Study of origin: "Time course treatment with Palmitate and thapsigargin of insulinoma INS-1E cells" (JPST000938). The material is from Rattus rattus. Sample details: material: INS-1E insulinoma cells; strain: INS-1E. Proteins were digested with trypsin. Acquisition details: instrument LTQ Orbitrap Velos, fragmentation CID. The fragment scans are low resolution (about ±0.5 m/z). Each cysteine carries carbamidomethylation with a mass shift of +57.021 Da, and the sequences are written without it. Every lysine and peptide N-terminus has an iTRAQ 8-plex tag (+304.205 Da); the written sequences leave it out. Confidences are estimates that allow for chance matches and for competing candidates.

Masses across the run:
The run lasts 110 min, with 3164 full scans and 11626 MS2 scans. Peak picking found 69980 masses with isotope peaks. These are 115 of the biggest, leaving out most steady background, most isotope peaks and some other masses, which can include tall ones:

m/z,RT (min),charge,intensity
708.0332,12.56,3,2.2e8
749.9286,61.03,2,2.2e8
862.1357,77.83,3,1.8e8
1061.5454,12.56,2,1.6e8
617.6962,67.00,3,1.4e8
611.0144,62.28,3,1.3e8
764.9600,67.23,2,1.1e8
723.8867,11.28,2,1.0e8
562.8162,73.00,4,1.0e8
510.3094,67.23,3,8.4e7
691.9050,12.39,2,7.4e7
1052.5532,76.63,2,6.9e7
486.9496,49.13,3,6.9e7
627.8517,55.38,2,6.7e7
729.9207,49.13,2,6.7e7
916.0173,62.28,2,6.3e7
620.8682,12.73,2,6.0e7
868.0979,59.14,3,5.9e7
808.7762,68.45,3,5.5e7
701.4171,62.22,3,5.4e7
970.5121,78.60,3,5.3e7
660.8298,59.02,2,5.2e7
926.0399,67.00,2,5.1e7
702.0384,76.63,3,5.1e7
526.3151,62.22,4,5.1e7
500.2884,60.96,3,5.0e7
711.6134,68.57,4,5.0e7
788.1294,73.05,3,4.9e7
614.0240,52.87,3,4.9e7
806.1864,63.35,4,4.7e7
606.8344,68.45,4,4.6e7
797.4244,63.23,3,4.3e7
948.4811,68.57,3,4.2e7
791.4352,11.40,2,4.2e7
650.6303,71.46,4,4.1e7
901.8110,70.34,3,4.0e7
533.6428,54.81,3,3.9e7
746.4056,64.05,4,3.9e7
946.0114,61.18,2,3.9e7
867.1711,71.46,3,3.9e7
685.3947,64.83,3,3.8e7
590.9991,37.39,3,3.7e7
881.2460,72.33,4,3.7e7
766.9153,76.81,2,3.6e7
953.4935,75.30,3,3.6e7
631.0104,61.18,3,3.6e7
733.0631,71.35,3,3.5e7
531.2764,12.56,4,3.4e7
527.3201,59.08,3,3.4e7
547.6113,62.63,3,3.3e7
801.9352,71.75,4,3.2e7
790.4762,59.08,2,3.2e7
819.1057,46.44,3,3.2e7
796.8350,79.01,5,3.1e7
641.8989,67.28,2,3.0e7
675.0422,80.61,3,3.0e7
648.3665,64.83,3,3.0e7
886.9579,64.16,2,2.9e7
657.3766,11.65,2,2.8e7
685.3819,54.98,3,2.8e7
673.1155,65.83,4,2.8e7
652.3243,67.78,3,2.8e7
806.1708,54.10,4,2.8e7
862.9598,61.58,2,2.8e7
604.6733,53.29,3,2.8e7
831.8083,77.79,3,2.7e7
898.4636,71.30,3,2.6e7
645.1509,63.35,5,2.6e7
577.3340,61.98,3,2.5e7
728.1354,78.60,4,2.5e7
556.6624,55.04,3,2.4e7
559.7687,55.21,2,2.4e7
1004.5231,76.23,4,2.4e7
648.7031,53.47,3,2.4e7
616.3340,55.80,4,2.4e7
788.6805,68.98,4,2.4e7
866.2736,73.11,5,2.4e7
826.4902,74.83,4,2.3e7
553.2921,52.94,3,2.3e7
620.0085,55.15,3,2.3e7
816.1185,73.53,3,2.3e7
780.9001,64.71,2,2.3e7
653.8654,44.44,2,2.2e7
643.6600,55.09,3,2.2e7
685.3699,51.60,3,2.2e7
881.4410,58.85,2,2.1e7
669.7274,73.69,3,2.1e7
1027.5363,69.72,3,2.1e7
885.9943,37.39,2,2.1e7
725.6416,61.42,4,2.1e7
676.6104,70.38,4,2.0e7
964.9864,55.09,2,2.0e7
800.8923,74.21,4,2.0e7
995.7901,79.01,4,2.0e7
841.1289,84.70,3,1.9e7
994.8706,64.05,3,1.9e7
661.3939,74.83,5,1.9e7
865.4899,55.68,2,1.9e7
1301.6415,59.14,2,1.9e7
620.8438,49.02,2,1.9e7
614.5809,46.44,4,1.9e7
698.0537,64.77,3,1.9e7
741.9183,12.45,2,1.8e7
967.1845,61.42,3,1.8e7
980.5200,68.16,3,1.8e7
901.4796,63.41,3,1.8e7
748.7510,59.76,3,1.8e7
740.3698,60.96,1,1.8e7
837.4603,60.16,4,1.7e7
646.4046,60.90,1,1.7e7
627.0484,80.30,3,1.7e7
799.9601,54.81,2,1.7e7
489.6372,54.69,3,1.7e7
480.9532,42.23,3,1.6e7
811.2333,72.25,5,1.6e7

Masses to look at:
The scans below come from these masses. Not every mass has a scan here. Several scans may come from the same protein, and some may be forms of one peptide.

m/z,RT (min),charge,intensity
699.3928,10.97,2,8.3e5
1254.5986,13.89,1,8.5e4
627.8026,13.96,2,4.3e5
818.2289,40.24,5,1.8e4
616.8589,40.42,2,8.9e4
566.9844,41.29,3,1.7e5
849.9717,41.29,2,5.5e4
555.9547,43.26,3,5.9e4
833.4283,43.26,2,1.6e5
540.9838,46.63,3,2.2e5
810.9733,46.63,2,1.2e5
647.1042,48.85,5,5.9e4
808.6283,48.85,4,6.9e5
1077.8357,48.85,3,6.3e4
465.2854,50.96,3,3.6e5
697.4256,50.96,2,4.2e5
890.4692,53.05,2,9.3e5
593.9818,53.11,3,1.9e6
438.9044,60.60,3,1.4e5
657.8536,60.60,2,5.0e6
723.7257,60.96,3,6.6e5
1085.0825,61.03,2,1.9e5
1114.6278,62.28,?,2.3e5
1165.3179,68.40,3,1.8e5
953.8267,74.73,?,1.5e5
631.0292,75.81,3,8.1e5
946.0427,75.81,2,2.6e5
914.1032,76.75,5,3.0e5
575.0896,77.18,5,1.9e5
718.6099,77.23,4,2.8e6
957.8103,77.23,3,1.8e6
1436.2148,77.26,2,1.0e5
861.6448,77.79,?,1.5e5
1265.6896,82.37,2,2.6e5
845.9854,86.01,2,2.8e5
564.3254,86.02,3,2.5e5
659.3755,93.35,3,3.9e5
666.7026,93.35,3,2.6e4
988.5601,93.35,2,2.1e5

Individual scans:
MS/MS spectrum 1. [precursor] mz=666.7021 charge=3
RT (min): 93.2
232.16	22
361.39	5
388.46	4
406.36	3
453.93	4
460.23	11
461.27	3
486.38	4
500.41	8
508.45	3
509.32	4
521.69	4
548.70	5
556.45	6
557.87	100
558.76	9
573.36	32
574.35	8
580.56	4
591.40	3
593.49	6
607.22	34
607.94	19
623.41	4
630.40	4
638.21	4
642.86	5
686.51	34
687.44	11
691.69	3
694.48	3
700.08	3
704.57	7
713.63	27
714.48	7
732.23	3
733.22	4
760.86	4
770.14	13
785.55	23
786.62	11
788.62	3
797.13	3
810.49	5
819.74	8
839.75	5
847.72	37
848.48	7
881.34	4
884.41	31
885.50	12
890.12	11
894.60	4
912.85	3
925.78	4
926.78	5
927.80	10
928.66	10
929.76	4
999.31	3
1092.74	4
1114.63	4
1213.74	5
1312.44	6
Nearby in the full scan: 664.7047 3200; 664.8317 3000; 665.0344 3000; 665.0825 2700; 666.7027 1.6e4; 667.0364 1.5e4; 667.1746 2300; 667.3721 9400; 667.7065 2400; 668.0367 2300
Potential peptides: not identified

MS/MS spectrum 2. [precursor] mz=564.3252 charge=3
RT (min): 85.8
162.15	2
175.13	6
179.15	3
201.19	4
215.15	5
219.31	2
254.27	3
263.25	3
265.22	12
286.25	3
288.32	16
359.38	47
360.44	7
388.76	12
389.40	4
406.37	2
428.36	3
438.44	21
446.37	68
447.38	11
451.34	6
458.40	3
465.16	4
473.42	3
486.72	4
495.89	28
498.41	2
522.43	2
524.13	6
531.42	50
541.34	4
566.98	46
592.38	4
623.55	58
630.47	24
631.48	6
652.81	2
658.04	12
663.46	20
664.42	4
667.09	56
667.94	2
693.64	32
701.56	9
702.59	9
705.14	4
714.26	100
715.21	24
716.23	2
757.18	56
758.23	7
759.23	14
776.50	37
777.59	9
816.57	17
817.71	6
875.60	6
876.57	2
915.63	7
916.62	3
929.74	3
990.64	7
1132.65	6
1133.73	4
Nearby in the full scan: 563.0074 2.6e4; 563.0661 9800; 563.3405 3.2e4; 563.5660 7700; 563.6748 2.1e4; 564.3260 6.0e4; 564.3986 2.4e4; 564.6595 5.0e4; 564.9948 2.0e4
Potential peptides:
* TGEAIVDAALSALR 99%
From: Protein disulfide-isomerase A6 (Pdia6, Q63081, Rattus norvegicus)
Fragment matches: y1 at 175.13, y2 at 288.32, y3 at 359.38, y3 13C at 360.44, b5++ at 388.76, b1 at 406.37, y4-H2O at 428.36, b6++ at 438.44, y4 at 446.37, y4 13C at 447.38, y9++ at 458.40, b7++ at 495.89, b8-H2O++ at 522.43, b8++ at 531.42, b9++ at 566.98, b3 at 592.38, b10++ at 623.55, y6 at 630.47, y6 13C at 631.48, b11-H2O++ at 658.04, b4 at 663.46, b4 13C at 664.42, b11++ at 667.09, b12-H2O++ at 693.64, y7 at 701.56, b13++ at 759.23, b5 at 776.50, b5 13C at 777.59, y8 at 816.57, y8 13C at 817.71, b6 at 875.60, b6 13C at 876.57, y9 at 915.63, y9 13C at 916.62, b7 at 990.64, b9 at 1132.65, b9 13C at 1133.73

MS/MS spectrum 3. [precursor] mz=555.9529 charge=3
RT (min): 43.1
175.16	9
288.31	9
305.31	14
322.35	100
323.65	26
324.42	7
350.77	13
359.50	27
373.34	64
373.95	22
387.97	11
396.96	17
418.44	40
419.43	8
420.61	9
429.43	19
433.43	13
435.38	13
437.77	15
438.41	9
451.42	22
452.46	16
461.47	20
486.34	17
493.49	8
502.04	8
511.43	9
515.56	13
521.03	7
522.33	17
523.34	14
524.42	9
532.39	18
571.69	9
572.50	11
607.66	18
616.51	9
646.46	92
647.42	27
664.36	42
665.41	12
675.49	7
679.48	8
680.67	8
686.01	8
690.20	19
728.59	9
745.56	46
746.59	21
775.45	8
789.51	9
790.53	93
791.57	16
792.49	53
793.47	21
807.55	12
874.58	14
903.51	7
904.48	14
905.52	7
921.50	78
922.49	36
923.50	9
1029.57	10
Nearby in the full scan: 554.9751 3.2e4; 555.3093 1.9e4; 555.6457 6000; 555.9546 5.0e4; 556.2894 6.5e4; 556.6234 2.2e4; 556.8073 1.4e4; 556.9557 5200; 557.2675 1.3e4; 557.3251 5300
Potential peptides:
* INNVEQNDM[Oxidation]LR 99%
From: Sodium/hydrogen exchanger (Slc9a7, A0ABK0LXD6, Rattus norvegicus)
Fragment matches: y1 at 175.16, y2 at 288.31, b4++ at 373.34, y6++ at 396.96, b1 at 418.44, b1 13C at 419.43, y3 at 435.38, b5++ at 437.77, y7++ at 461.47, b6++ or y8-H2O++ at 502.04, b2 at 532.39, b3 at 646.46, b3 13C at 647.42, y5 at 664.36, y5 13C at 665.41, b9++ at 690.20, b4 at 745.56, y6-NH3 at 775.45, y6 at 792.49, y6 13C at 793.47, b5 at 874.58, y7-H2O at 903.51, y7-NH3 at 904.48, y7-NH3 13C at 905.52, y7 at 921.50, y7 13C at 922.49

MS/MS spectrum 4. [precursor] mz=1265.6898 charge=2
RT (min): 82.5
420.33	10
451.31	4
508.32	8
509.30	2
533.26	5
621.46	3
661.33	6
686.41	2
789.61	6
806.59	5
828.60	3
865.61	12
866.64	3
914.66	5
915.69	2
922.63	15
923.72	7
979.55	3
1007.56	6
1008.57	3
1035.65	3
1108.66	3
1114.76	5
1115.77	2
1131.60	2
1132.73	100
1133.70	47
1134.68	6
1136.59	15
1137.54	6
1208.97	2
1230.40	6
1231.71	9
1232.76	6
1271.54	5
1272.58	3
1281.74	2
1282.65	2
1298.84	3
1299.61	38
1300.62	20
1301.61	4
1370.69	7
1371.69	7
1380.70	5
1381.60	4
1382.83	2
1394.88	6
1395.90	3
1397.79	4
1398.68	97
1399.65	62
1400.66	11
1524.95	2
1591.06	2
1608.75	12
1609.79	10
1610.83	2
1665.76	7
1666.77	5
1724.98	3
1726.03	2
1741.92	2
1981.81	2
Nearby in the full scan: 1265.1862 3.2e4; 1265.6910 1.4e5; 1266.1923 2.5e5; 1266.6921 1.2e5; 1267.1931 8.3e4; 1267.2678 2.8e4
Potential peptides:
* DIQQW[Dioxidation]EYVPLGPFLGK 90%
From: Fumarylacetoacetase (Fah, P25093, Rattus norvegicus)
Fragment matches: b1 at 420.33, y1 at 451.31, y2 at 508.32, y2 13C at 509.30, b2 at 533.26, y3 at 621.46, b3 at 661.33, b4 at 789.61, y5 at 865.61, y5 13C at 866.64, y6 at 922.63, y6 13C at 923.72, a5 at 979.55, b5 at 1007.56, b5 13C at 1008.57, y7 at 1035.65, a6 at 1108.66, y8-H2O at 1114.76, y8 at 1132.73, y8 13C at 1133.70, b6 at 1136.59, b6 13C at 1137.54, y9 at 1231.71, y9 13C at 1232.76, a7 at 1271.54, b7-H2O at 1281.74, b7 at 1299.61, b7 13C at 1300.62, a8 at 1370.69, b8-H2O at 1380.70, y10 at 1394.88, y10 13C at 1395.90, b8 at 1398.68, b8 13C at 1399.65, b10 at 1608.75, b10 13C at 1609.79, b11 at 1665.76, b11 13C at 1666.77, y12-NH3 at 1724.98, y12-NH3 13C at 1726.03, y12 at 1741.92

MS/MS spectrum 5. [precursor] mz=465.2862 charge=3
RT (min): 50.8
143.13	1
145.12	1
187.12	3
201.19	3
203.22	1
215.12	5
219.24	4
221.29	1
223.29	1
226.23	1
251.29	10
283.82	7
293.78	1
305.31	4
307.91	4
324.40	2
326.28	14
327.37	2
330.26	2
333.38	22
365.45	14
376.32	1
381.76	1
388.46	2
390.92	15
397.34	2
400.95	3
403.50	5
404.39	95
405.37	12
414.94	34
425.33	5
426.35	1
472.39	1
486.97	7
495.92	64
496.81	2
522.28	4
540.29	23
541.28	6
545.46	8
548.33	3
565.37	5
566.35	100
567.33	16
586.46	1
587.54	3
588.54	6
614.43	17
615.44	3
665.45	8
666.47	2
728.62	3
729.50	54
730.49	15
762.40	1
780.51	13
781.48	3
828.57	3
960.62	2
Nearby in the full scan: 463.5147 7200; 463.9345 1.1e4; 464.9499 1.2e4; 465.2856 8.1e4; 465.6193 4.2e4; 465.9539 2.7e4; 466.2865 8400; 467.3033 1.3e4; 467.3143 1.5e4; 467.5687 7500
Potential peptides:
* VPIDVDK 98%
From: Nucleobindin-2 (Nucb2, Q9JI85, Rattus norvegicus)
Fragment matches: b2++ at 251.29, y2++ at 283.82, y3++ at 333.38, b4++ at 365.45, y4++ at 390.92, b1 at 404.39, b1 13C at 405.37, b5++ at 414.94, y6-H2O++ at 486.97, y6++ at 495.92, y2-H2O at 548.33, y2 at 566.35, y2 13C at 567.33, b3 at 614.43, b3 13C at 615.44, y3 at 665.45, y3 13C at 666.47, b4 at 729.50, b4 13C at 730.49, y4 at 780.51, y4 13C at 781.48, b5 at 828.57

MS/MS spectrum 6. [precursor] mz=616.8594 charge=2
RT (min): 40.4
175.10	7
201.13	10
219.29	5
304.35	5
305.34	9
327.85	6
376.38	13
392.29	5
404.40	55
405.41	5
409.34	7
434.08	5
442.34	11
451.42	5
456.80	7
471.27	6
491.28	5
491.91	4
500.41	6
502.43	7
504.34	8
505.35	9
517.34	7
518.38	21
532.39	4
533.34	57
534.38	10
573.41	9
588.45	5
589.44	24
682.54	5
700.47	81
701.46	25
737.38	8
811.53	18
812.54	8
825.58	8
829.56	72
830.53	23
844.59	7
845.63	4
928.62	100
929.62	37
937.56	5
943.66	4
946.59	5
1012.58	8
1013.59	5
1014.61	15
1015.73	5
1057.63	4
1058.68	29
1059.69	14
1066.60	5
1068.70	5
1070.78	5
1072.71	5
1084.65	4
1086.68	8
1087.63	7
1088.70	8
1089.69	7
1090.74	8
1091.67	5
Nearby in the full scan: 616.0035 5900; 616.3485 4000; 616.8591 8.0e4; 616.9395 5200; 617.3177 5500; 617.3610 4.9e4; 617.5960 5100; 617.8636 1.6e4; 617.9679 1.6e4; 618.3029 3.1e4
Potential peptides:
* VEPTIVDR 98%
From: Zinc finger protein 609 (Zfp609, D4ACN4, Rattus norvegicus)
Fragment matches: y1 at 175.10, a1 at 376.38, b1 at 404.40, b1 13C at 405.41, y4 at 502.43, a2 at 505.35, b2 at 533.34, b2 13C at 534.38, y6-H2O at 682.54, y6 at 700.47, y6 13C at 701.46, y7-H2O at 811.53, y7 at 829.56, y7 13C at 830.53, b5 at 844.59, b5 13C at 845.63, b6 at 943.66, b7 at 1058.68, b7 13C at 1059.69

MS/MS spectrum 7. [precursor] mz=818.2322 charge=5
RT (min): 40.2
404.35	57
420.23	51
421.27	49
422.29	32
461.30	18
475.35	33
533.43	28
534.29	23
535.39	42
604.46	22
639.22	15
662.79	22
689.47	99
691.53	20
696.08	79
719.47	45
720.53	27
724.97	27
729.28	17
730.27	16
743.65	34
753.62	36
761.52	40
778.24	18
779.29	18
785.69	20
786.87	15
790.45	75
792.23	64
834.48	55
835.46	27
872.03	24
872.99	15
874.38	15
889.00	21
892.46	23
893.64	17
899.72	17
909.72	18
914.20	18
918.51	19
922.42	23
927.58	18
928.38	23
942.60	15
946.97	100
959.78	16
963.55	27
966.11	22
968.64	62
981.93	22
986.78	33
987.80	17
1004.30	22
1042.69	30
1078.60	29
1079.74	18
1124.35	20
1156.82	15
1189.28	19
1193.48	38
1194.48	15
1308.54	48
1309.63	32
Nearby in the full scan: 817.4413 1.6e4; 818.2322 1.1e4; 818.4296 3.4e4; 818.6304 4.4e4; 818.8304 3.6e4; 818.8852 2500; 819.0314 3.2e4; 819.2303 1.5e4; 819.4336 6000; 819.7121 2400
Potential peptides: no confident match

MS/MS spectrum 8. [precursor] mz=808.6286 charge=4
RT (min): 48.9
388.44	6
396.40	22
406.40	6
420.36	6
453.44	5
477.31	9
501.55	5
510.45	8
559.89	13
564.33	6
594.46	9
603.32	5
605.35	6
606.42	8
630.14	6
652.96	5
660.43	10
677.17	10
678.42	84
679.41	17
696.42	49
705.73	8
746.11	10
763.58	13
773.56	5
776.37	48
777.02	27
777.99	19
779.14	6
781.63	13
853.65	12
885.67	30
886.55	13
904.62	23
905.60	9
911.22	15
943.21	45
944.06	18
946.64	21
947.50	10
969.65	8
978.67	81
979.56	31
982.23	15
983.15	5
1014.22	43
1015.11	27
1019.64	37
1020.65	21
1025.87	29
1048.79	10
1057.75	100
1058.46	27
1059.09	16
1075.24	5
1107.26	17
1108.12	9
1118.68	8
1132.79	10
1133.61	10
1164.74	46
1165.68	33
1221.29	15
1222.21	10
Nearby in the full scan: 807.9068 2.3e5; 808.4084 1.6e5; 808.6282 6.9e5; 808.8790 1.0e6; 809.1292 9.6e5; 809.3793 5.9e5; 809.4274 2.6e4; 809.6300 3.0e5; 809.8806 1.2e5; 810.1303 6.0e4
Potential peptides:
* TASNIIDVSAADSQGM[Oxidation]EQHEYM[Oxidation]DRAR 99%
From: Ragulator complex protein LAMTOR1 (Lamtor1, Q6P791, Rattus norvegicus)
Fragment matches: b1 at 406.40, b2 at 477.31, b3 at 564.33, y16+++ at 652.96, b4-H2O at 660.43, b4 at 678.42, b4 13C at 679.41, b5-H2O at 773.56, y20+++ at 777.02, y14++ at 885.67, b6 at 904.62, b6 13C at 905.60, y15++ at 943.21, y16++ at 978.67, y17++ at 1014.22, b7 at 1019.64, b7 13C at 1020.65, y18++ at 1057.75, y19++ at 1107.26, b8 at 1118.68, y20++ at 1164.74, y21++ at 1221.29

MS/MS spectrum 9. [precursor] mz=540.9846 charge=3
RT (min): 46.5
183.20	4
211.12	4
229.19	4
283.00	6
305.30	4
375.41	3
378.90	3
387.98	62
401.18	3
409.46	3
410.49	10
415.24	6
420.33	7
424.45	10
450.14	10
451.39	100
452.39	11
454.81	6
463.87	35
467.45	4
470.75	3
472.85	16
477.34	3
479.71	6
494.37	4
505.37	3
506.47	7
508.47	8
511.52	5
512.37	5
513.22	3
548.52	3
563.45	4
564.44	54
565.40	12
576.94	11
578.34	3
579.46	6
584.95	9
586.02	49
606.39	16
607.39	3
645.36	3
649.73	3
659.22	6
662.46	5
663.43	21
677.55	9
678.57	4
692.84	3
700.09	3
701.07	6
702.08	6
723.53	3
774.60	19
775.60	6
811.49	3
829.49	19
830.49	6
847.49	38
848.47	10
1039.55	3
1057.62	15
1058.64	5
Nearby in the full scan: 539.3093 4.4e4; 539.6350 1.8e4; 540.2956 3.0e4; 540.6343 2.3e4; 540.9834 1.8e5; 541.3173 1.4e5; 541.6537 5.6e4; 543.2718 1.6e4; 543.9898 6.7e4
Potential peptides:
* DGEGPSPLLK 99%
From: 5-aminolevulinate synthase, non-specific, mitochondrial (Alas1, P13195, Rattus norvegicus)
Fragment matches: y4++ at 387.98, b1 at 420.33, b6++ at 424.45, y1 at 451.39, y1 13C at 452.39, b7-H2O++ at 463.87, b7++ at 472.85, b2 at 477.34, y7++ at 508.47, y2 at 564.44, y2 13C at 565.40, b9-H2O++ at 576.94, a3 at 578.34, b9++ at 586.02, b3 at 606.39, b3 13C at 607.39, b4-H2O at 645.36, b4 at 663.43, y3 at 677.55, y3 13C at 678.57, y4 at 774.60, y4 13C at 775.60, b6-H2O at 829.49, b6-H2O 13C at 830.49, b6 at 847.49, b6 13C at 848.47, b8 at 1057.62, b8 13C at 1058.64

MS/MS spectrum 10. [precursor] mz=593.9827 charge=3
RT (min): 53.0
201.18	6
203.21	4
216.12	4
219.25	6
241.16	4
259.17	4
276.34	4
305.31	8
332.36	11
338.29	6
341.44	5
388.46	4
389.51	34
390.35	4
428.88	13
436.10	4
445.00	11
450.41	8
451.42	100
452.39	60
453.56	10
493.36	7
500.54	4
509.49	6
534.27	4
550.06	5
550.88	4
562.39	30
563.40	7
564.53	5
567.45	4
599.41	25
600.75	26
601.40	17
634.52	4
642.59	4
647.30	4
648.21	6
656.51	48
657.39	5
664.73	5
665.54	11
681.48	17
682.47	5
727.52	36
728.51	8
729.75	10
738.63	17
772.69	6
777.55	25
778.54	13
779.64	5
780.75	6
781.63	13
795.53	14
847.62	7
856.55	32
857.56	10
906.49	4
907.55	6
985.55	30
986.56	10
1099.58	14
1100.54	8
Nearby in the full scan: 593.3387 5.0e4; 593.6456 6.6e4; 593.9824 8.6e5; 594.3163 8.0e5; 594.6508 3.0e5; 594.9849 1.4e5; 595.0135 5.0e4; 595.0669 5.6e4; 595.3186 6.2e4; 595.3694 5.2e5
Potential peptides:
* FFQEENTEK 99%
From: 26S proteasome non-ATPase regulatory subunit 12 (Psmd12, Q5XIC6, Rattus norvegicus)
Fragment matches: y3++ at 341.44, y4-H2O++ at 389.51, b4++ at 428.88, y1 at 451.42, b5++ at 493.36, y2-H2O at 562.39, b2 at 599.41, b7++ at 600.75, b8-H2O++ at 656.51, b8++ at 665.54, y3 at 681.48, y3 13C at 682.47, b3 at 727.52, b3 13C at 728.51, y4-H2O at 777.55, y4-H2O 13C at 778.54, y4 at 795.53, b4 at 856.55, b4 13C at 857.56, y5-NH3 at 907.55, b5 at 985.55, b5 13C at 986.56, b6 at 1099.58, b6 13C at 1100.54

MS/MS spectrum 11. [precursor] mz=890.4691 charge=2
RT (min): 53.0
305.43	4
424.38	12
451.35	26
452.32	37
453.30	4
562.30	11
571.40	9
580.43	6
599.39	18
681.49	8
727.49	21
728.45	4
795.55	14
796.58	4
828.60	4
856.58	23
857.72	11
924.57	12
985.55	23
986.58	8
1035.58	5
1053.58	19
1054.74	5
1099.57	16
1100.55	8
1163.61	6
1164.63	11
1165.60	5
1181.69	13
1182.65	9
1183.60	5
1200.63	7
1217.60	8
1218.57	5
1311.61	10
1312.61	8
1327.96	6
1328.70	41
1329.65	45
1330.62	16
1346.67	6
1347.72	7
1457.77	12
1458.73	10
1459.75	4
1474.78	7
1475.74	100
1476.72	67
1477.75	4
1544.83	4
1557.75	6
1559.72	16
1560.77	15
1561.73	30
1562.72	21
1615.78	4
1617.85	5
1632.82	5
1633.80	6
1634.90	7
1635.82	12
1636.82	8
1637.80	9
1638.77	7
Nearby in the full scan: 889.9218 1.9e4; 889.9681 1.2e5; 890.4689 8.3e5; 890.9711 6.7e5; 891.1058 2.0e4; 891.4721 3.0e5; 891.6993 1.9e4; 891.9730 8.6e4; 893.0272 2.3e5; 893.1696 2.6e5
Same neutral mass as scan 10, at another charge and at about the same time. The peaks in common include scan 10's b2, b3, b4, b5, b6, y1, y3 and y4.
Potential peptides:
* FFQEENTEK 99%
From: 26S proteasome non-ATPase regulatory subunit 12 (Psmd12, Q5XIC6, Rattus norvegicus)
Fragment matches: a1 at 424.38, y1 at 451.35, b1 at 452.32, b1 13C at 453.30, y2-H2O at 562.30, a2 at 571.40, y2 at 580.43, b2 at 599.39, y3 at 681.49, b3 at 727.49, b3 13C at 728.45, y4 at 795.55, y4 13C at 796.58, b4 at 856.58, b4 13C at 857.72, y5 at 924.57, b5 at 985.55, b5 13C at 986.58, y6-H2O at 1035.58, y6 at 1053.58, y6 13C at 1054.74, b6 at 1099.57, b6 13C at 1100.55, y7-H2O at 1163.61, y7-NH3 at 1164.63, y7-NH3 13C at 1165.60, y7 at 1181.69, b7 at 1200.63, b8-H2O at 1311.61, y8 at 1328.70, b8 at 1329.65, b8 13C at 1330.62

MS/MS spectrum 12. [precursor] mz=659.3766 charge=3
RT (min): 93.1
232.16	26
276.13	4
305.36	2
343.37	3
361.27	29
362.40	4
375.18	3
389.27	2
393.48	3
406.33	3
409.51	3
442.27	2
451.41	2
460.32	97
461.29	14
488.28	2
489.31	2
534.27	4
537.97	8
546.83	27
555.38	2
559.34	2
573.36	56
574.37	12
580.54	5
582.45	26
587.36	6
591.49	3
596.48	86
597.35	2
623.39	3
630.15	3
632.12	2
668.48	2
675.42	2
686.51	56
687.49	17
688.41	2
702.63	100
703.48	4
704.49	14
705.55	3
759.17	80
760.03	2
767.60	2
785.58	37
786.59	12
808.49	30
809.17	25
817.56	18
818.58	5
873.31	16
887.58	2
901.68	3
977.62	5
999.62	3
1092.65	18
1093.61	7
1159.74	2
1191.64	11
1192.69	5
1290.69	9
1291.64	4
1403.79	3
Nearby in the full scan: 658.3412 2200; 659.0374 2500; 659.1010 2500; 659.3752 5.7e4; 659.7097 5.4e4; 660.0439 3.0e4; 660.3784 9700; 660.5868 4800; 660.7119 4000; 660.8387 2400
Potential peptides:
* TQGLLCDVVILVEGR 99%
From: Zinc finger and BTB domain-containing protein 7A (Zbtb7a, Q9QZ48, Rattus norvegicus)
Fragment matches: y2 at 232.16, y3 at 361.27, y3 13C at 362.40, y7++ at 393.48, b1 at 406.33, y4-H2O at 442.27, y4 at 460.32, y4 13C at 461.29, b2 at 534.27, b7-H2O++ at 537.97, b7++ at 546.83, y5-H2O at 555.38, y5 at 573.36, y10++ at 580.54, b8-H2O++ at 587.36, b3 at 591.49, b8++ at 596.48, y6 at 686.51, b10++ at 702.63, b4 at 704.49, b4 13C at 705.55, b11++ at 759.17, y7 at 785.58, y7 13C at 786.59, b12++ at 808.49, b5 at 817.56, b5 13C at 818.58, b13++ at 873.31, b14++ at 901.68, b6 at 977.62, y9 at 999.62, b7 at 1092.65, b7 13C at 1093.61, y10 at 1159.74, b8 at 1191.64, b8 13C at 1192.69, b9 at 1290.69, b9 13C at 1291.64, b10 at 1403.79

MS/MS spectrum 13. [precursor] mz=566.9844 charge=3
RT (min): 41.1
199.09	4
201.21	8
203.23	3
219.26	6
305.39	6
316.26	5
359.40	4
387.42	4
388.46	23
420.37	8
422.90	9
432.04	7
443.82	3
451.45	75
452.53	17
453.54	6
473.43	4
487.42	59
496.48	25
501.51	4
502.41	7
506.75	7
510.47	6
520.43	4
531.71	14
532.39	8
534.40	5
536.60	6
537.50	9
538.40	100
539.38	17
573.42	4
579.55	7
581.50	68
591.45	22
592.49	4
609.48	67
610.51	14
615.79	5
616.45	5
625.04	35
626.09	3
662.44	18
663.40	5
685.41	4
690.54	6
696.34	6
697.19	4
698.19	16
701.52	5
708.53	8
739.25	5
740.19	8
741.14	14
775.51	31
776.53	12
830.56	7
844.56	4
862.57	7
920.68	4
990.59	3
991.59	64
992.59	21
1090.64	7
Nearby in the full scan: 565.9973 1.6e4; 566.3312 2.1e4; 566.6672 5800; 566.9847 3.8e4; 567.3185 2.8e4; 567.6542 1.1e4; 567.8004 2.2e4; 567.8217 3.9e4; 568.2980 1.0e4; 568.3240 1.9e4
Potential peptides:
* DNQLSEVASK 99%
From: Nucleolar and coiled-body phosphoprotein 1 (Nolc1, P41777, Rattus norvegicus)
Fragment matches: y3++ at 305.39, b4++ at 388.46, b1 at 420.37, b5-H2O++ at 422.90, y1 at 451.45, y1 13C at 452.53, b6-H2O++ at 487.42, b6++ at 496.48, y2-H2O at 520.43, b2 at 534.40, y2 at 538.40, y2 13C at 539.38, b8++ at 581.50, y3-H2O at 591.45, y3 at 609.48, y3 13C at 610.51, b9++ at 625.04, b3 at 662.44, b3 13C at 663.40, y4-H2O at 690.54, y4 at 708.53, b4 at 775.51, b4 13C at 776.53, b5-H2O at 844.56, b5 at 862.57, b6 at 991.59, b6 13C at 992.59, b7 at 1090.64

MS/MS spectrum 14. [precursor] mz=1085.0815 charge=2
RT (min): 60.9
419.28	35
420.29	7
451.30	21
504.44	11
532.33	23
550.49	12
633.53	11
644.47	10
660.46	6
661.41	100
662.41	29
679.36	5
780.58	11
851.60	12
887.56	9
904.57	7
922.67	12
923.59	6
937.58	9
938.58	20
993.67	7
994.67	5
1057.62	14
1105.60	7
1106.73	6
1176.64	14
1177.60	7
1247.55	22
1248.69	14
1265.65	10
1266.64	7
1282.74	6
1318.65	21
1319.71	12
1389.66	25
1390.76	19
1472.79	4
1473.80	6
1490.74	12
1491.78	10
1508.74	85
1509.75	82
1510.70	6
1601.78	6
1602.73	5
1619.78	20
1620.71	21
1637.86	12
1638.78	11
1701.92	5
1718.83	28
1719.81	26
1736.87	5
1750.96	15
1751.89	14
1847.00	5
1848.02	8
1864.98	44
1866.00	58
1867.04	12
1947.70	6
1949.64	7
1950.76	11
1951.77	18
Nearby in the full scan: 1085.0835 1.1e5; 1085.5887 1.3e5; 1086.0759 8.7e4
Potential peptides:
* NLEPEW[Dioxidation]AAAATEVK 90%
From: Protein disulfide-isomerase A6 (Pdia6, Q63081, Rattus norvegicus)
Fragment matches: b1 at 419.28, b1 13C at 420.29, y1 at 451.30, a2 at 504.44, b2 at 532.33, y2 at 550.49, b3-NH3 at 644.47, b3 at 661.41, y3 at 679.36, y4 at 780.58, y5 at 851.60, b5 at 887.56, y6-H2O at 904.57, y6 at 922.67, y6 13C at 923.59, y7 at 993.67, y7 13C at 994.67, b6 at 1105.60, b6 13C at 1106.73, b7 at 1176.64, b7 13C at 1177.60, b8 at 1247.55, b8 13C at 1248.69, y9-NH3 at 1265.65, y9-NH3 13C at 1266.64, y9 at 1282.74, b9 at 1318.65, b9 13C at 1319.71, b10 at 1389.66, b10 13C at 1390.76, b11-H2O at 1472.79, b11-NH3 at 1473.80, b11 at 1490.74, y11 at 1508.74, y11 13C at 1509.75, b12-H2O at 1601.78, b12 at 1619.78, b12 13C at 1620.71, y12 at 1637.86, y12 13C at 1638.78, b13-NH3 at 1701.92, b13 at 1718.83, b13 13C at 1719.81, y13 at 1750.96, y13 13C at 1751.89

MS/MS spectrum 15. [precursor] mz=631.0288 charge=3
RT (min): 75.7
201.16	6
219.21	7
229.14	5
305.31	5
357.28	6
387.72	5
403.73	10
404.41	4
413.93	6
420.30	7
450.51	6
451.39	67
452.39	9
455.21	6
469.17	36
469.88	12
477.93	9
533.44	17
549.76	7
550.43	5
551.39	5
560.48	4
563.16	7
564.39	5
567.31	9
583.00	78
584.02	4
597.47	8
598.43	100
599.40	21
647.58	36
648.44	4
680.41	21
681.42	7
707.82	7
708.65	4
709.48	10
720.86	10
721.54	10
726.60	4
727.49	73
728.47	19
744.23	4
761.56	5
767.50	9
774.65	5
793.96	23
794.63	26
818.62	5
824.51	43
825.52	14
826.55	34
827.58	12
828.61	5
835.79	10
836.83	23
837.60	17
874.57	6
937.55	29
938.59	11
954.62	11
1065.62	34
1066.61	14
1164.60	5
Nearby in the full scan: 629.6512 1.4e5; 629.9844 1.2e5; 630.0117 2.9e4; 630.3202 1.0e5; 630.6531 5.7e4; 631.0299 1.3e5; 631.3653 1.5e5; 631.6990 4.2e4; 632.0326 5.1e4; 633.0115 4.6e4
Potential peptides:
* DFLSGIQVEFK 99%
From: Vacuolar protein sorting 13 homolog C (Vps13c, A0A8I5ZMR7, Rattus norvegicus)
Fragment matches: b5-H2O++ at 403.73, y4++ at 413.93, b1 at 420.30, y1 at 451.39, y1 13C at 452.39, b6++ at 469.17, y5++ at 477.93, b7++ at 533.44, y7++ at 563.16, b2 at 567.31, b8++ at 583.00, y8-H2O++ at 597.47, y2 at 598.43, y2 13C at 599.40, b9++ at 647.58, b3 at 680.41, b3 13C at 681.42, y3-H2O at 709.48, b10++ at 720.86, y3 at 727.49, y3 13C at 728.47, b4 at 767.50, b5 at 824.51, b5 13C at 825.52, y4 at 826.55, y4 13C at 827.58, b6 at 937.55, b6 13C at 938.59, y5 at 954.62, b7 at 1065.62, b7 13C at 1066.61, b8 at 1164.60

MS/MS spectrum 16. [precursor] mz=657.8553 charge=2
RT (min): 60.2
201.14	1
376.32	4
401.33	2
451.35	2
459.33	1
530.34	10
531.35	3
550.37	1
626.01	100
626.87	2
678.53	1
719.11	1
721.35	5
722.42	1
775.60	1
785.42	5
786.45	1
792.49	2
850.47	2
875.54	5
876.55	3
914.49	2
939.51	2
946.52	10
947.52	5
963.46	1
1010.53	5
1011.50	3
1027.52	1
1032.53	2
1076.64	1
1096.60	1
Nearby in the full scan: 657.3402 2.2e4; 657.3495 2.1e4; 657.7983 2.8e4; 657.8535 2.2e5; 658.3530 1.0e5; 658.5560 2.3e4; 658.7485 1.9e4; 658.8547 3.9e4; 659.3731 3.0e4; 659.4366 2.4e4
Potential peptides:
* AM[Oxidation]FDEILR 90%
From: HCLS1-binding protein 3 (RGD1311331_predicted, A6HAL7, Rattus norvegicus)
Fragment matches: b1 at 376.32, y3 at 401.33, y4 at 530.34, y4 13C at 531.35, b4 at 785.42, b4 13C at 786.45, y6 at 792.49, b5 at 914.49, y7 at 939.51, b6-NH3 at 1010.53, b6-NH3 13C at 1011.50, b6 at 1027.52

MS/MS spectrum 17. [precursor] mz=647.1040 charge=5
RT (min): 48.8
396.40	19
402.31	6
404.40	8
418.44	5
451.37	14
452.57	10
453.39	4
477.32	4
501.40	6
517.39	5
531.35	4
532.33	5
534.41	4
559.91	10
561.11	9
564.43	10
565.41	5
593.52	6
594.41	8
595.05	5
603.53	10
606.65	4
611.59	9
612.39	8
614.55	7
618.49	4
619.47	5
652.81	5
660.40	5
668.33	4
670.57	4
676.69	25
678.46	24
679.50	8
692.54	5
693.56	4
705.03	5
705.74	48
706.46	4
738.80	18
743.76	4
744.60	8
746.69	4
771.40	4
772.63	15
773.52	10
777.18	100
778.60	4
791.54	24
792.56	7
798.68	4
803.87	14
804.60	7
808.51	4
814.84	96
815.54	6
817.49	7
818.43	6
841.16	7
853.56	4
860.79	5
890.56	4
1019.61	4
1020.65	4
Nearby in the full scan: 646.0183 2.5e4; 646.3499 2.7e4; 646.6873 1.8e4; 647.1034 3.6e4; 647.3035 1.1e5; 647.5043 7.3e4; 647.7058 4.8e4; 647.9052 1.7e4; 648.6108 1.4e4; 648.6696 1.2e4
The same neutral mass as scan 8, in a different charge state and at about the same time. Shared peaks include scan 8's b2, b3, b4 and b7.
Potential peptides:
* TASNIIDVSAADSQGM[Oxidation]EQHEYM[Oxidation]DRAR 90%
From: Ragulator complex protein LAMTOR1 (Lamtor1, Q6P791, Rattus norvegicus)
Fragment matches: b5++ at 396.40, y3 at 402.31, b2 at 477.32, y4 at 517.39, b8++ at 559.91, b3 at 564.43, b9++ at 603.53, y9++ at 611.59, b4-H2O at 660.40, y17+++ at 676.69, b4 at 678.46, b4 13C at 679.50, y18+++ at 705.74, b5 at 791.54, b5 13C at 792.56, y21+++ at 814.84, b7 at 1019.61

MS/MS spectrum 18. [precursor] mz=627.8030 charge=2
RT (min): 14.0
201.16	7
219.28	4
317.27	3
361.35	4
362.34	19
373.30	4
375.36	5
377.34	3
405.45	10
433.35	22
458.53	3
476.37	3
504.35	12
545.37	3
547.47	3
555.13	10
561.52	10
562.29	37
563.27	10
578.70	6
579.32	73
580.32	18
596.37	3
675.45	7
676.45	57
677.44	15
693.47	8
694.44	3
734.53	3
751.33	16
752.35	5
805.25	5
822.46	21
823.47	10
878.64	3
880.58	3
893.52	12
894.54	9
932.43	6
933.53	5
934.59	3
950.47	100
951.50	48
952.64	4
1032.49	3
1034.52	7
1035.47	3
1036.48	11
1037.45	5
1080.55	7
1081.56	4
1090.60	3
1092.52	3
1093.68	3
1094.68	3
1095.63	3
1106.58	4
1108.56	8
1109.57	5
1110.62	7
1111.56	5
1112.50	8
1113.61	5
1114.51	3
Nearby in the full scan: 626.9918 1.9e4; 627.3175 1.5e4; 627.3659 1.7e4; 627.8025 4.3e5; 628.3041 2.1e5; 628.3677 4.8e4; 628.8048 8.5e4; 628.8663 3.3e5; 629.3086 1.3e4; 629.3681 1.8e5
Potential peptides:
* GAAGDW[Dioxidation]GER 90%
From: Nucleolar and coiled-body phosphoprotein 1 (Nolc1, P41777, Rattus norvegicus)
Fragment matches: y3 at 361.35, b1 at 362.34, a2 at 405.45, b2 at 433.35, a3 at 476.37, b3 at 504.35, b4 at 561.52, y4-NH3 at 562.29, y4-NH3 13C at 563.27, y4 at 579.32, y4 13C at 580.32, b5 at 676.45, b5 13C at 677.44, y6 at 751.33, y6 13C at 752.35, y7 at 822.46, y7 13C at 823.47, y8 at 893.52, b6 at 894.54, b8 at 1080.55, b8 13C at 1081.56

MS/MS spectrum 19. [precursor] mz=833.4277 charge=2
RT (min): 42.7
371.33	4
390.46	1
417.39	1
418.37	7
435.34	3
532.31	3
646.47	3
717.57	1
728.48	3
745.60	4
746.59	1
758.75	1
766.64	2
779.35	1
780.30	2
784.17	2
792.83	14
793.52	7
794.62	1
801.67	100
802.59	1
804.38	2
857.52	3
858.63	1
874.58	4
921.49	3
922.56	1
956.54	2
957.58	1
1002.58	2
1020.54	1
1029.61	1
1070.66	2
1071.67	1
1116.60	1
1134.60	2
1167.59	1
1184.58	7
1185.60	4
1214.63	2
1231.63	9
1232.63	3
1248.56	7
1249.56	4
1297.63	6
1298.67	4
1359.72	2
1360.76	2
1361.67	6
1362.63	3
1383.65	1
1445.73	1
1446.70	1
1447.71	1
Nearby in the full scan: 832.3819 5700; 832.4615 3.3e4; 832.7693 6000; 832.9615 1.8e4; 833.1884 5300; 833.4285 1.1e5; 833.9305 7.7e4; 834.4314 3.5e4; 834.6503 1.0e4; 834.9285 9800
Same neutral mass as scan 3, at another charge and at about the same time. Recurring here: that scan's b1, b3, b4, b5, y3 and y7.
Potential peptides:
* INNVEQNDM[Oxidation]LR 99%
From: Sodium/hydrogen exchanger (Slc9a7, A0ABK0LXD6, Rattus norvegicus)
Fragment matches: b1 at 418.37, y3 at 435.34, b3 at 646.47, b4-NH3 at 728.48, b4 at 745.60, b4 13C at 746.59, b5-NH3 at 857.52, b5-NH3 13C at 858.63, b5 at 874.58, y7 at 921.49, y7 13C at 922.56, b8-NH3 at 1214.63, b8 or y10-NH3 at 1231.63, y10 at 1248.56, y10 13C at 1249.56, b9-NH3 at 1361.67, b9-NH3 13C at 1362.63

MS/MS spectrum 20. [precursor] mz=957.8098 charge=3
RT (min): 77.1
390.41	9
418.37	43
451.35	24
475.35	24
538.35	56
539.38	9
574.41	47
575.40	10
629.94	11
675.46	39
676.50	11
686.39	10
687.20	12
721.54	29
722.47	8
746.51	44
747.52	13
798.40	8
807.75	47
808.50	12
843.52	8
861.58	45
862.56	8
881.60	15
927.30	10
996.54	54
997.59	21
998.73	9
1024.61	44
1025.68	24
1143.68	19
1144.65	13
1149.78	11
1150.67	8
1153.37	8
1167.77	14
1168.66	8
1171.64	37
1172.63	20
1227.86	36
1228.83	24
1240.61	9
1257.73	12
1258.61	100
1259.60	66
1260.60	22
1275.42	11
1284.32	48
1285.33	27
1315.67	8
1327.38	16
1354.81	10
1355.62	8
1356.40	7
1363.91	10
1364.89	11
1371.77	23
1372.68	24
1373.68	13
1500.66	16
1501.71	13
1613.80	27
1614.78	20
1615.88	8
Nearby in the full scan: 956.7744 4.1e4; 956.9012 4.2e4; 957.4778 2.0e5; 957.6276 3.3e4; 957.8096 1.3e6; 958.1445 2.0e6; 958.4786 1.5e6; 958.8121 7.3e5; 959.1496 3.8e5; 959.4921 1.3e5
Potential peptides:
* IGVFCDFDGGQLSFYDAHSK 99%
From: Fibronectin type III and SPRY domain containing 1-like (Fsd1l, A0A0G2JZ60, Rattus norvegicus)
Fragment matches: a1 at 390.41, b1 at 418.37, y1 at 451.35, b2 at 475.35, y2 at 538.35, y2 13C at 539.38, b3 at 574.41, b3 13C at 575.40, y8++ or b8++ at 629.94, y3 at 675.46, y3 13C at 676.50, y9++ at 686.39, b10++ at 687.20, b4 at 721.54, b4 13C at 722.47, y4 at 746.51, y4 13C at 747.52, y12++ or b12++ at 807.75, y5-H2O at 843.52, y5 at 861.58, y5 13C at 862.56, b5 at 881.60, b6 at 996.54, b6 13C at 997.59, y6 at 1024.61, y6 13C at 1025.68, b7 at 1143.68, b7 13C at 1144.65, y17++ at 1149.78, b18++ at 1167.77, y7 at 1171.64, y7 13C at 1172.63, y19++ at 1227.86, b8-H2O or y8-H2O at 1240.61, b8 or y8 at 1258.61, b9 at 1315.67, y9 at 1371.77, b10 at 1372.68, b10 13C at 1373.68, b11 at 1500.66, b11 13C at 1501.71, b12 or y12 at 1613.80

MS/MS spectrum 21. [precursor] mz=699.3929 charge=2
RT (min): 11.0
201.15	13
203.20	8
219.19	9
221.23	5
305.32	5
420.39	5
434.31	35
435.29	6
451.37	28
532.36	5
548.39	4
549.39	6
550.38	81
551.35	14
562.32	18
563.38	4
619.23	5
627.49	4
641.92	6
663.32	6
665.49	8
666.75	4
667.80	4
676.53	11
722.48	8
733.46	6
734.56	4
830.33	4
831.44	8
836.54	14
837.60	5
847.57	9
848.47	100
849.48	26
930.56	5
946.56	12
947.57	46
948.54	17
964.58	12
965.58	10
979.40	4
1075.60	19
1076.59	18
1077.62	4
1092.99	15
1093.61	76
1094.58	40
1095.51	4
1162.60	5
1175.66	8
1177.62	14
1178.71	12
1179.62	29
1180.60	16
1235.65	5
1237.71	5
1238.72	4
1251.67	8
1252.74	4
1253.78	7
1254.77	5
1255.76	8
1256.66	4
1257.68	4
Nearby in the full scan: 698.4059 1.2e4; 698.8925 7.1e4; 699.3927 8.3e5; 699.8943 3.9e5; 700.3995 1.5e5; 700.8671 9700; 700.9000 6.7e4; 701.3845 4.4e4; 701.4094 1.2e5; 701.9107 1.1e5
Potential peptides:
* EQNGDVK 99%
From: 26S proteasome non-ATPase regulatory subunit 12 (Psmd12, Q5XIC6, Rattus norvegicus)
Fragment matches: b1 at 434.31, b1 13C at 435.29, y1 at 451.37, y2-H2O at 532.36, y2 at 550.38, y2 13C at 551.35, b2 at 562.32, b2 13C at 563.38, y3 at 665.49, b3 at 676.53, y4 at 722.48, b4 at 733.46, b5-NH3 at 831.44, y5 at 836.54, y5 13C at 837.60, b5 at 848.47, b5 13C at 849.48, b6-NH3 at 930.56, y6-H2O at 946.56, b6 at 947.57, b6 13C at 948.54, y6 at 964.58

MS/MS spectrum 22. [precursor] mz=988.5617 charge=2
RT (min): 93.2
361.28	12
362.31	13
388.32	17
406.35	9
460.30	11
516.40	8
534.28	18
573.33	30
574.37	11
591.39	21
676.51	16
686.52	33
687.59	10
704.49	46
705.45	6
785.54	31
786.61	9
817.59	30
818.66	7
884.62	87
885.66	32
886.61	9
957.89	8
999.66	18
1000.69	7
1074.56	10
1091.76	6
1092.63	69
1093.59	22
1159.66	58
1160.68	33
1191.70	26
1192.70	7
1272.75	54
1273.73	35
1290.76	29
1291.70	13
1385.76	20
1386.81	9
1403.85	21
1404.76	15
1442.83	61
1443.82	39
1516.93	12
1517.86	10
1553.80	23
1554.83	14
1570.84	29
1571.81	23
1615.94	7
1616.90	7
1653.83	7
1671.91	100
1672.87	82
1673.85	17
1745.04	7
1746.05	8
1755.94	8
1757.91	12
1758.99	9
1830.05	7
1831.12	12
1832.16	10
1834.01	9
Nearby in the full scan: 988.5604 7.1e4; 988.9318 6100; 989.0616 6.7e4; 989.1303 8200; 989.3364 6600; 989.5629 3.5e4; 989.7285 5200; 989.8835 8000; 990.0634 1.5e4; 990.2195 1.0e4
Same neutral mass as scan 12, in a different charge state and at about the same time. Recurring here: scan 12's b10, y3, y4, y5, y6, y7, y9 and y10.
Potential peptides:
* TQGLLCDVVILVEGR 99%
From: Zinc finger and BTB domain-containing protein 7A (Zbtb7a, Q9QZ48, Rattus norvegicus)
Fragment matches: y3 at 361.28, b1 at 406.35, y4 at 460.30, b2-H2O at 516.40, b2 at 534.28, y5 at 573.33, b3 at 591.39, a4 at 676.51, y6 at 686.52, y6 13C at 687.59, b4 at 704.49, b4 13C at 705.45, y7 at 785.54, y7 13C at 786.61, b5 at 817.59, b5 13C at 818.66, y8 at 884.62, y8 13C at 885.66, y9 at 999.66, y9 13C at 1000.69, b7-H2O at 1074.56, b7 at 1092.63, b7 13C at 1093.59, y10 at 1159.66, y10 13C at 1160.68, b8 at 1191.70, b8 13C at 1192.70, y11 at 1272.75, y11 13C at 1273.73, b9 at 1290.76, b9 13C at 1291.70, y12 at 1385.76, b10 at 1403.85, b10 13C at 1404.76, y13 at 1442.83, y13 13C at 1443.82, b11 at 1516.93, b11 13C at 1517.86, y14-NH3 at 1553.80, y14-NH3 13C at 1554.83, y14 at 1570.84, y14 13C at 1571.81, b12 at 1615.94, b12 13C at 1616.90, b13 at 1745.04, b13 13C at 1746.05

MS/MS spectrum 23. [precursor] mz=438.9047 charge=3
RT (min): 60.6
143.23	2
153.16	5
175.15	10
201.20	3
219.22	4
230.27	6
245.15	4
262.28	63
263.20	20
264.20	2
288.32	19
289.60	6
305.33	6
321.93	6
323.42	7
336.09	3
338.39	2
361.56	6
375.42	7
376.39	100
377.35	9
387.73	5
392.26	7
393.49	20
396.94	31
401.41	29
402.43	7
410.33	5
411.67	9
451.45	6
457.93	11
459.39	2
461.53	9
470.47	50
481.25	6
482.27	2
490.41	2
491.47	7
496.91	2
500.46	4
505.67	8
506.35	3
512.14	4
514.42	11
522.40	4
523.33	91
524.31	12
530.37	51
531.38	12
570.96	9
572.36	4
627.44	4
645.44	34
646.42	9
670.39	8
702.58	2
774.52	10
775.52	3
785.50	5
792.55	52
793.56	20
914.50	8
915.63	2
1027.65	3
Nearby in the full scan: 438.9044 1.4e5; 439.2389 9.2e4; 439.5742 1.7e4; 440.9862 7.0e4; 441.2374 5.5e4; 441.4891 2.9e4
Same neutral mass as scan 16, at another charge and at about the same time. Shared peaks include scan 16's b1, b4, b5, b6, y3, y4 and y6.
Potential peptides:
* AM[Oxidation]FDEILR 99%
From: HCLS1-binding protein 3 (RGD1311331_predicted, A6HAL7, Rattus norvegicus)
Fragment matches: y1 at 175.15, y3++ at 201.20, b2++ at 262.28, y2 at 288.32, y5++ at 323.42, b1 at 376.39, b1 13C at 377.35, b4++ at 393.49, y6++ at 396.94, y3 at 401.41, y3 13C at 402.43, b5++ at 457.93, y7-H2O++ at 461.53, y7++ at 470.47, b6++ at 514.42, b2 at 523.33, b2 13C at 524.31, y4 at 530.37, y4 13C at 531.38, b7++ at 570.96, y5-H2O at 627.44, y5 at 645.44, y5 13C at 646.42, b3 at 670.39, y6-H2O at 774.52, b4 at 785.50, y6 at 792.55, y6 13C at 793.56, b5 at 914.50, b5 13C at 915.63, b6 at 1027.65

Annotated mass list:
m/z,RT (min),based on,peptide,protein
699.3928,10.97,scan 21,EQNGDVK,Psmd12
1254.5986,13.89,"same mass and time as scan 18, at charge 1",GAAGDW[Dioxidation]GER,Nolc1
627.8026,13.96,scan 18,GAAGDW[Dioxidation]GER,Nolc1
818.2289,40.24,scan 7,not assigned,-
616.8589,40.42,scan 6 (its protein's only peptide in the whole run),VEPTIVDR,Zfp609 (rests on one peptide)
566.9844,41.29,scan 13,DNQLSEVASK,Nolc1
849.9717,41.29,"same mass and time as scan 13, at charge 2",DNQLSEVASK,Nolc1
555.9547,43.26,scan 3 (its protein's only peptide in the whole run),INNVEQNDM[Oxidation]LR,Slc9a7 (rests on one peptide)
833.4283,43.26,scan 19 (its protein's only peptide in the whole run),INNVEQNDM[Oxidation]LR,Slc9a7 (rests on one peptide)
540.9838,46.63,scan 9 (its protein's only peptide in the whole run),DGEGPSPLLK,Alas1 (rests on one peptide)
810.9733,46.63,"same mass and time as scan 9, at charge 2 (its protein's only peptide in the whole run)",DGEGPSPLLK,Alas1 (rests on one peptide)
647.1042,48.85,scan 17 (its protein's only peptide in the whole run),TASNIIDVSAADSQGM[Oxidation]EQHEYM[Oxidation]DRAR,Lamtor1 (rests on one peptide)
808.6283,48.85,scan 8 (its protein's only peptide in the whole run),TASNIIDVSAADSQGM[Oxidation]EQHEYM[Oxidation]DRAR,Lamtor1 (rests on one peptide)
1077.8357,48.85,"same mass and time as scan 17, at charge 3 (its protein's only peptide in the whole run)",TASNIIDVSAADSQGM[Oxidation]EQHEYM[Oxidation]DRAR,Lamtor1 (rests on one peptide)
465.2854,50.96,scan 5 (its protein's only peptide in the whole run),VPIDVDK,Nucb2 (rests on one peptide)
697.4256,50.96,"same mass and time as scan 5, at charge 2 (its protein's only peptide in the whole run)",VPIDVDK,Nucb2 (rests on one peptide)
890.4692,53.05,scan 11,FFQEENTEK,Psmd12
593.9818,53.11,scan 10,FFQEENTEK,Psmd12
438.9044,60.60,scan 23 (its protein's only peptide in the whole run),AM[Oxidation]FDEILR,HCLS1-binding protein 3 (A6HAL7) (rests on one peptide)
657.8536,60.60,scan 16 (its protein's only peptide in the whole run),AM[Oxidation]FDEILR,HCLS1-binding protein 3 (A6HAL7) (rests on one peptide)
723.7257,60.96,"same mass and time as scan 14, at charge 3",NLEPEW[Dioxidation]AAAATEVK,Pdia6
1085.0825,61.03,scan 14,NLEPEW[Dioxidation]AAAATEVK,Pdia6
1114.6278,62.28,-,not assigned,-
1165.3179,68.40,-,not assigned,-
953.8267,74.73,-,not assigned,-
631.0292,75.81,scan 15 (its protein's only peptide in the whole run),DFLSGIQVEFK,Vps13c (rests on one peptide)
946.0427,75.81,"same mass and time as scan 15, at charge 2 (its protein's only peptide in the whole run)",DFLSGIQVEFK,Vps13c (rests on one peptide)
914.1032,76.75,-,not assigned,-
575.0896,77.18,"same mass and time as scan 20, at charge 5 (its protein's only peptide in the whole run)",IGVFCDFDGGQLSFYDAHSK,Fsd1l (rests on one peptide)
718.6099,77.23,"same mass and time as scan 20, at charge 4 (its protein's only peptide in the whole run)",IGVFCDFDGGQLSFYDAHSK,Fsd1l (rests on one peptide)
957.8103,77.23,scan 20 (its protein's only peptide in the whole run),IGVFCDFDGGQLSFYDAHSK,Fsd1l (rests on one peptide)
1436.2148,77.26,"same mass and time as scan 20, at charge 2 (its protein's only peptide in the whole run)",IGVFCDFDGGQLSFYDAHSK,Fsd1l (rests on one peptide)
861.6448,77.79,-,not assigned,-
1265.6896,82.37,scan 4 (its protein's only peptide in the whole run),DIQQW[Dioxidation]EYVPLGPFLGK,Fah (rests on one peptide)
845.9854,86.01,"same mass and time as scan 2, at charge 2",TGEAIVDAALSALR,Pdia6
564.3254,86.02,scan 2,TGEAIVDAALSALR,Pdia6
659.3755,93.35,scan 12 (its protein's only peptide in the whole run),TQGLLCDVVILVEGR,Zbtb7a (rests on one peptide)
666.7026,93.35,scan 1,not assigned,-
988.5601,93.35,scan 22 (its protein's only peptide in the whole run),TQGLLCDVVILVEGR,Zbtb7a (rests on one peptide)

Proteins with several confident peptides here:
- Scans 2 and 14: 2 peptides of Protein disulfide-isomerase A6 (Pdia6, Q63081, Rattus norvegicus). These scans cover residues 119-132 and 195-208 of its 440 residues.
- Scans 10, 11 and 21: 2 peptides of 26S proteasome non-ATPase regulatory subunit 12 (Psmd12, Q5XIC6, Rattus norvegicus). These scans cover residues 154-160 and 213-221 of its 456 residues.
- Scans 13 and 18: 2 peptides of Nucleolar and coiled-body phosphoprotein 1 (Nolc1, P41777, Rattus norvegicus). These scans cover residues 24-33 and 654-662 of its 704 residues.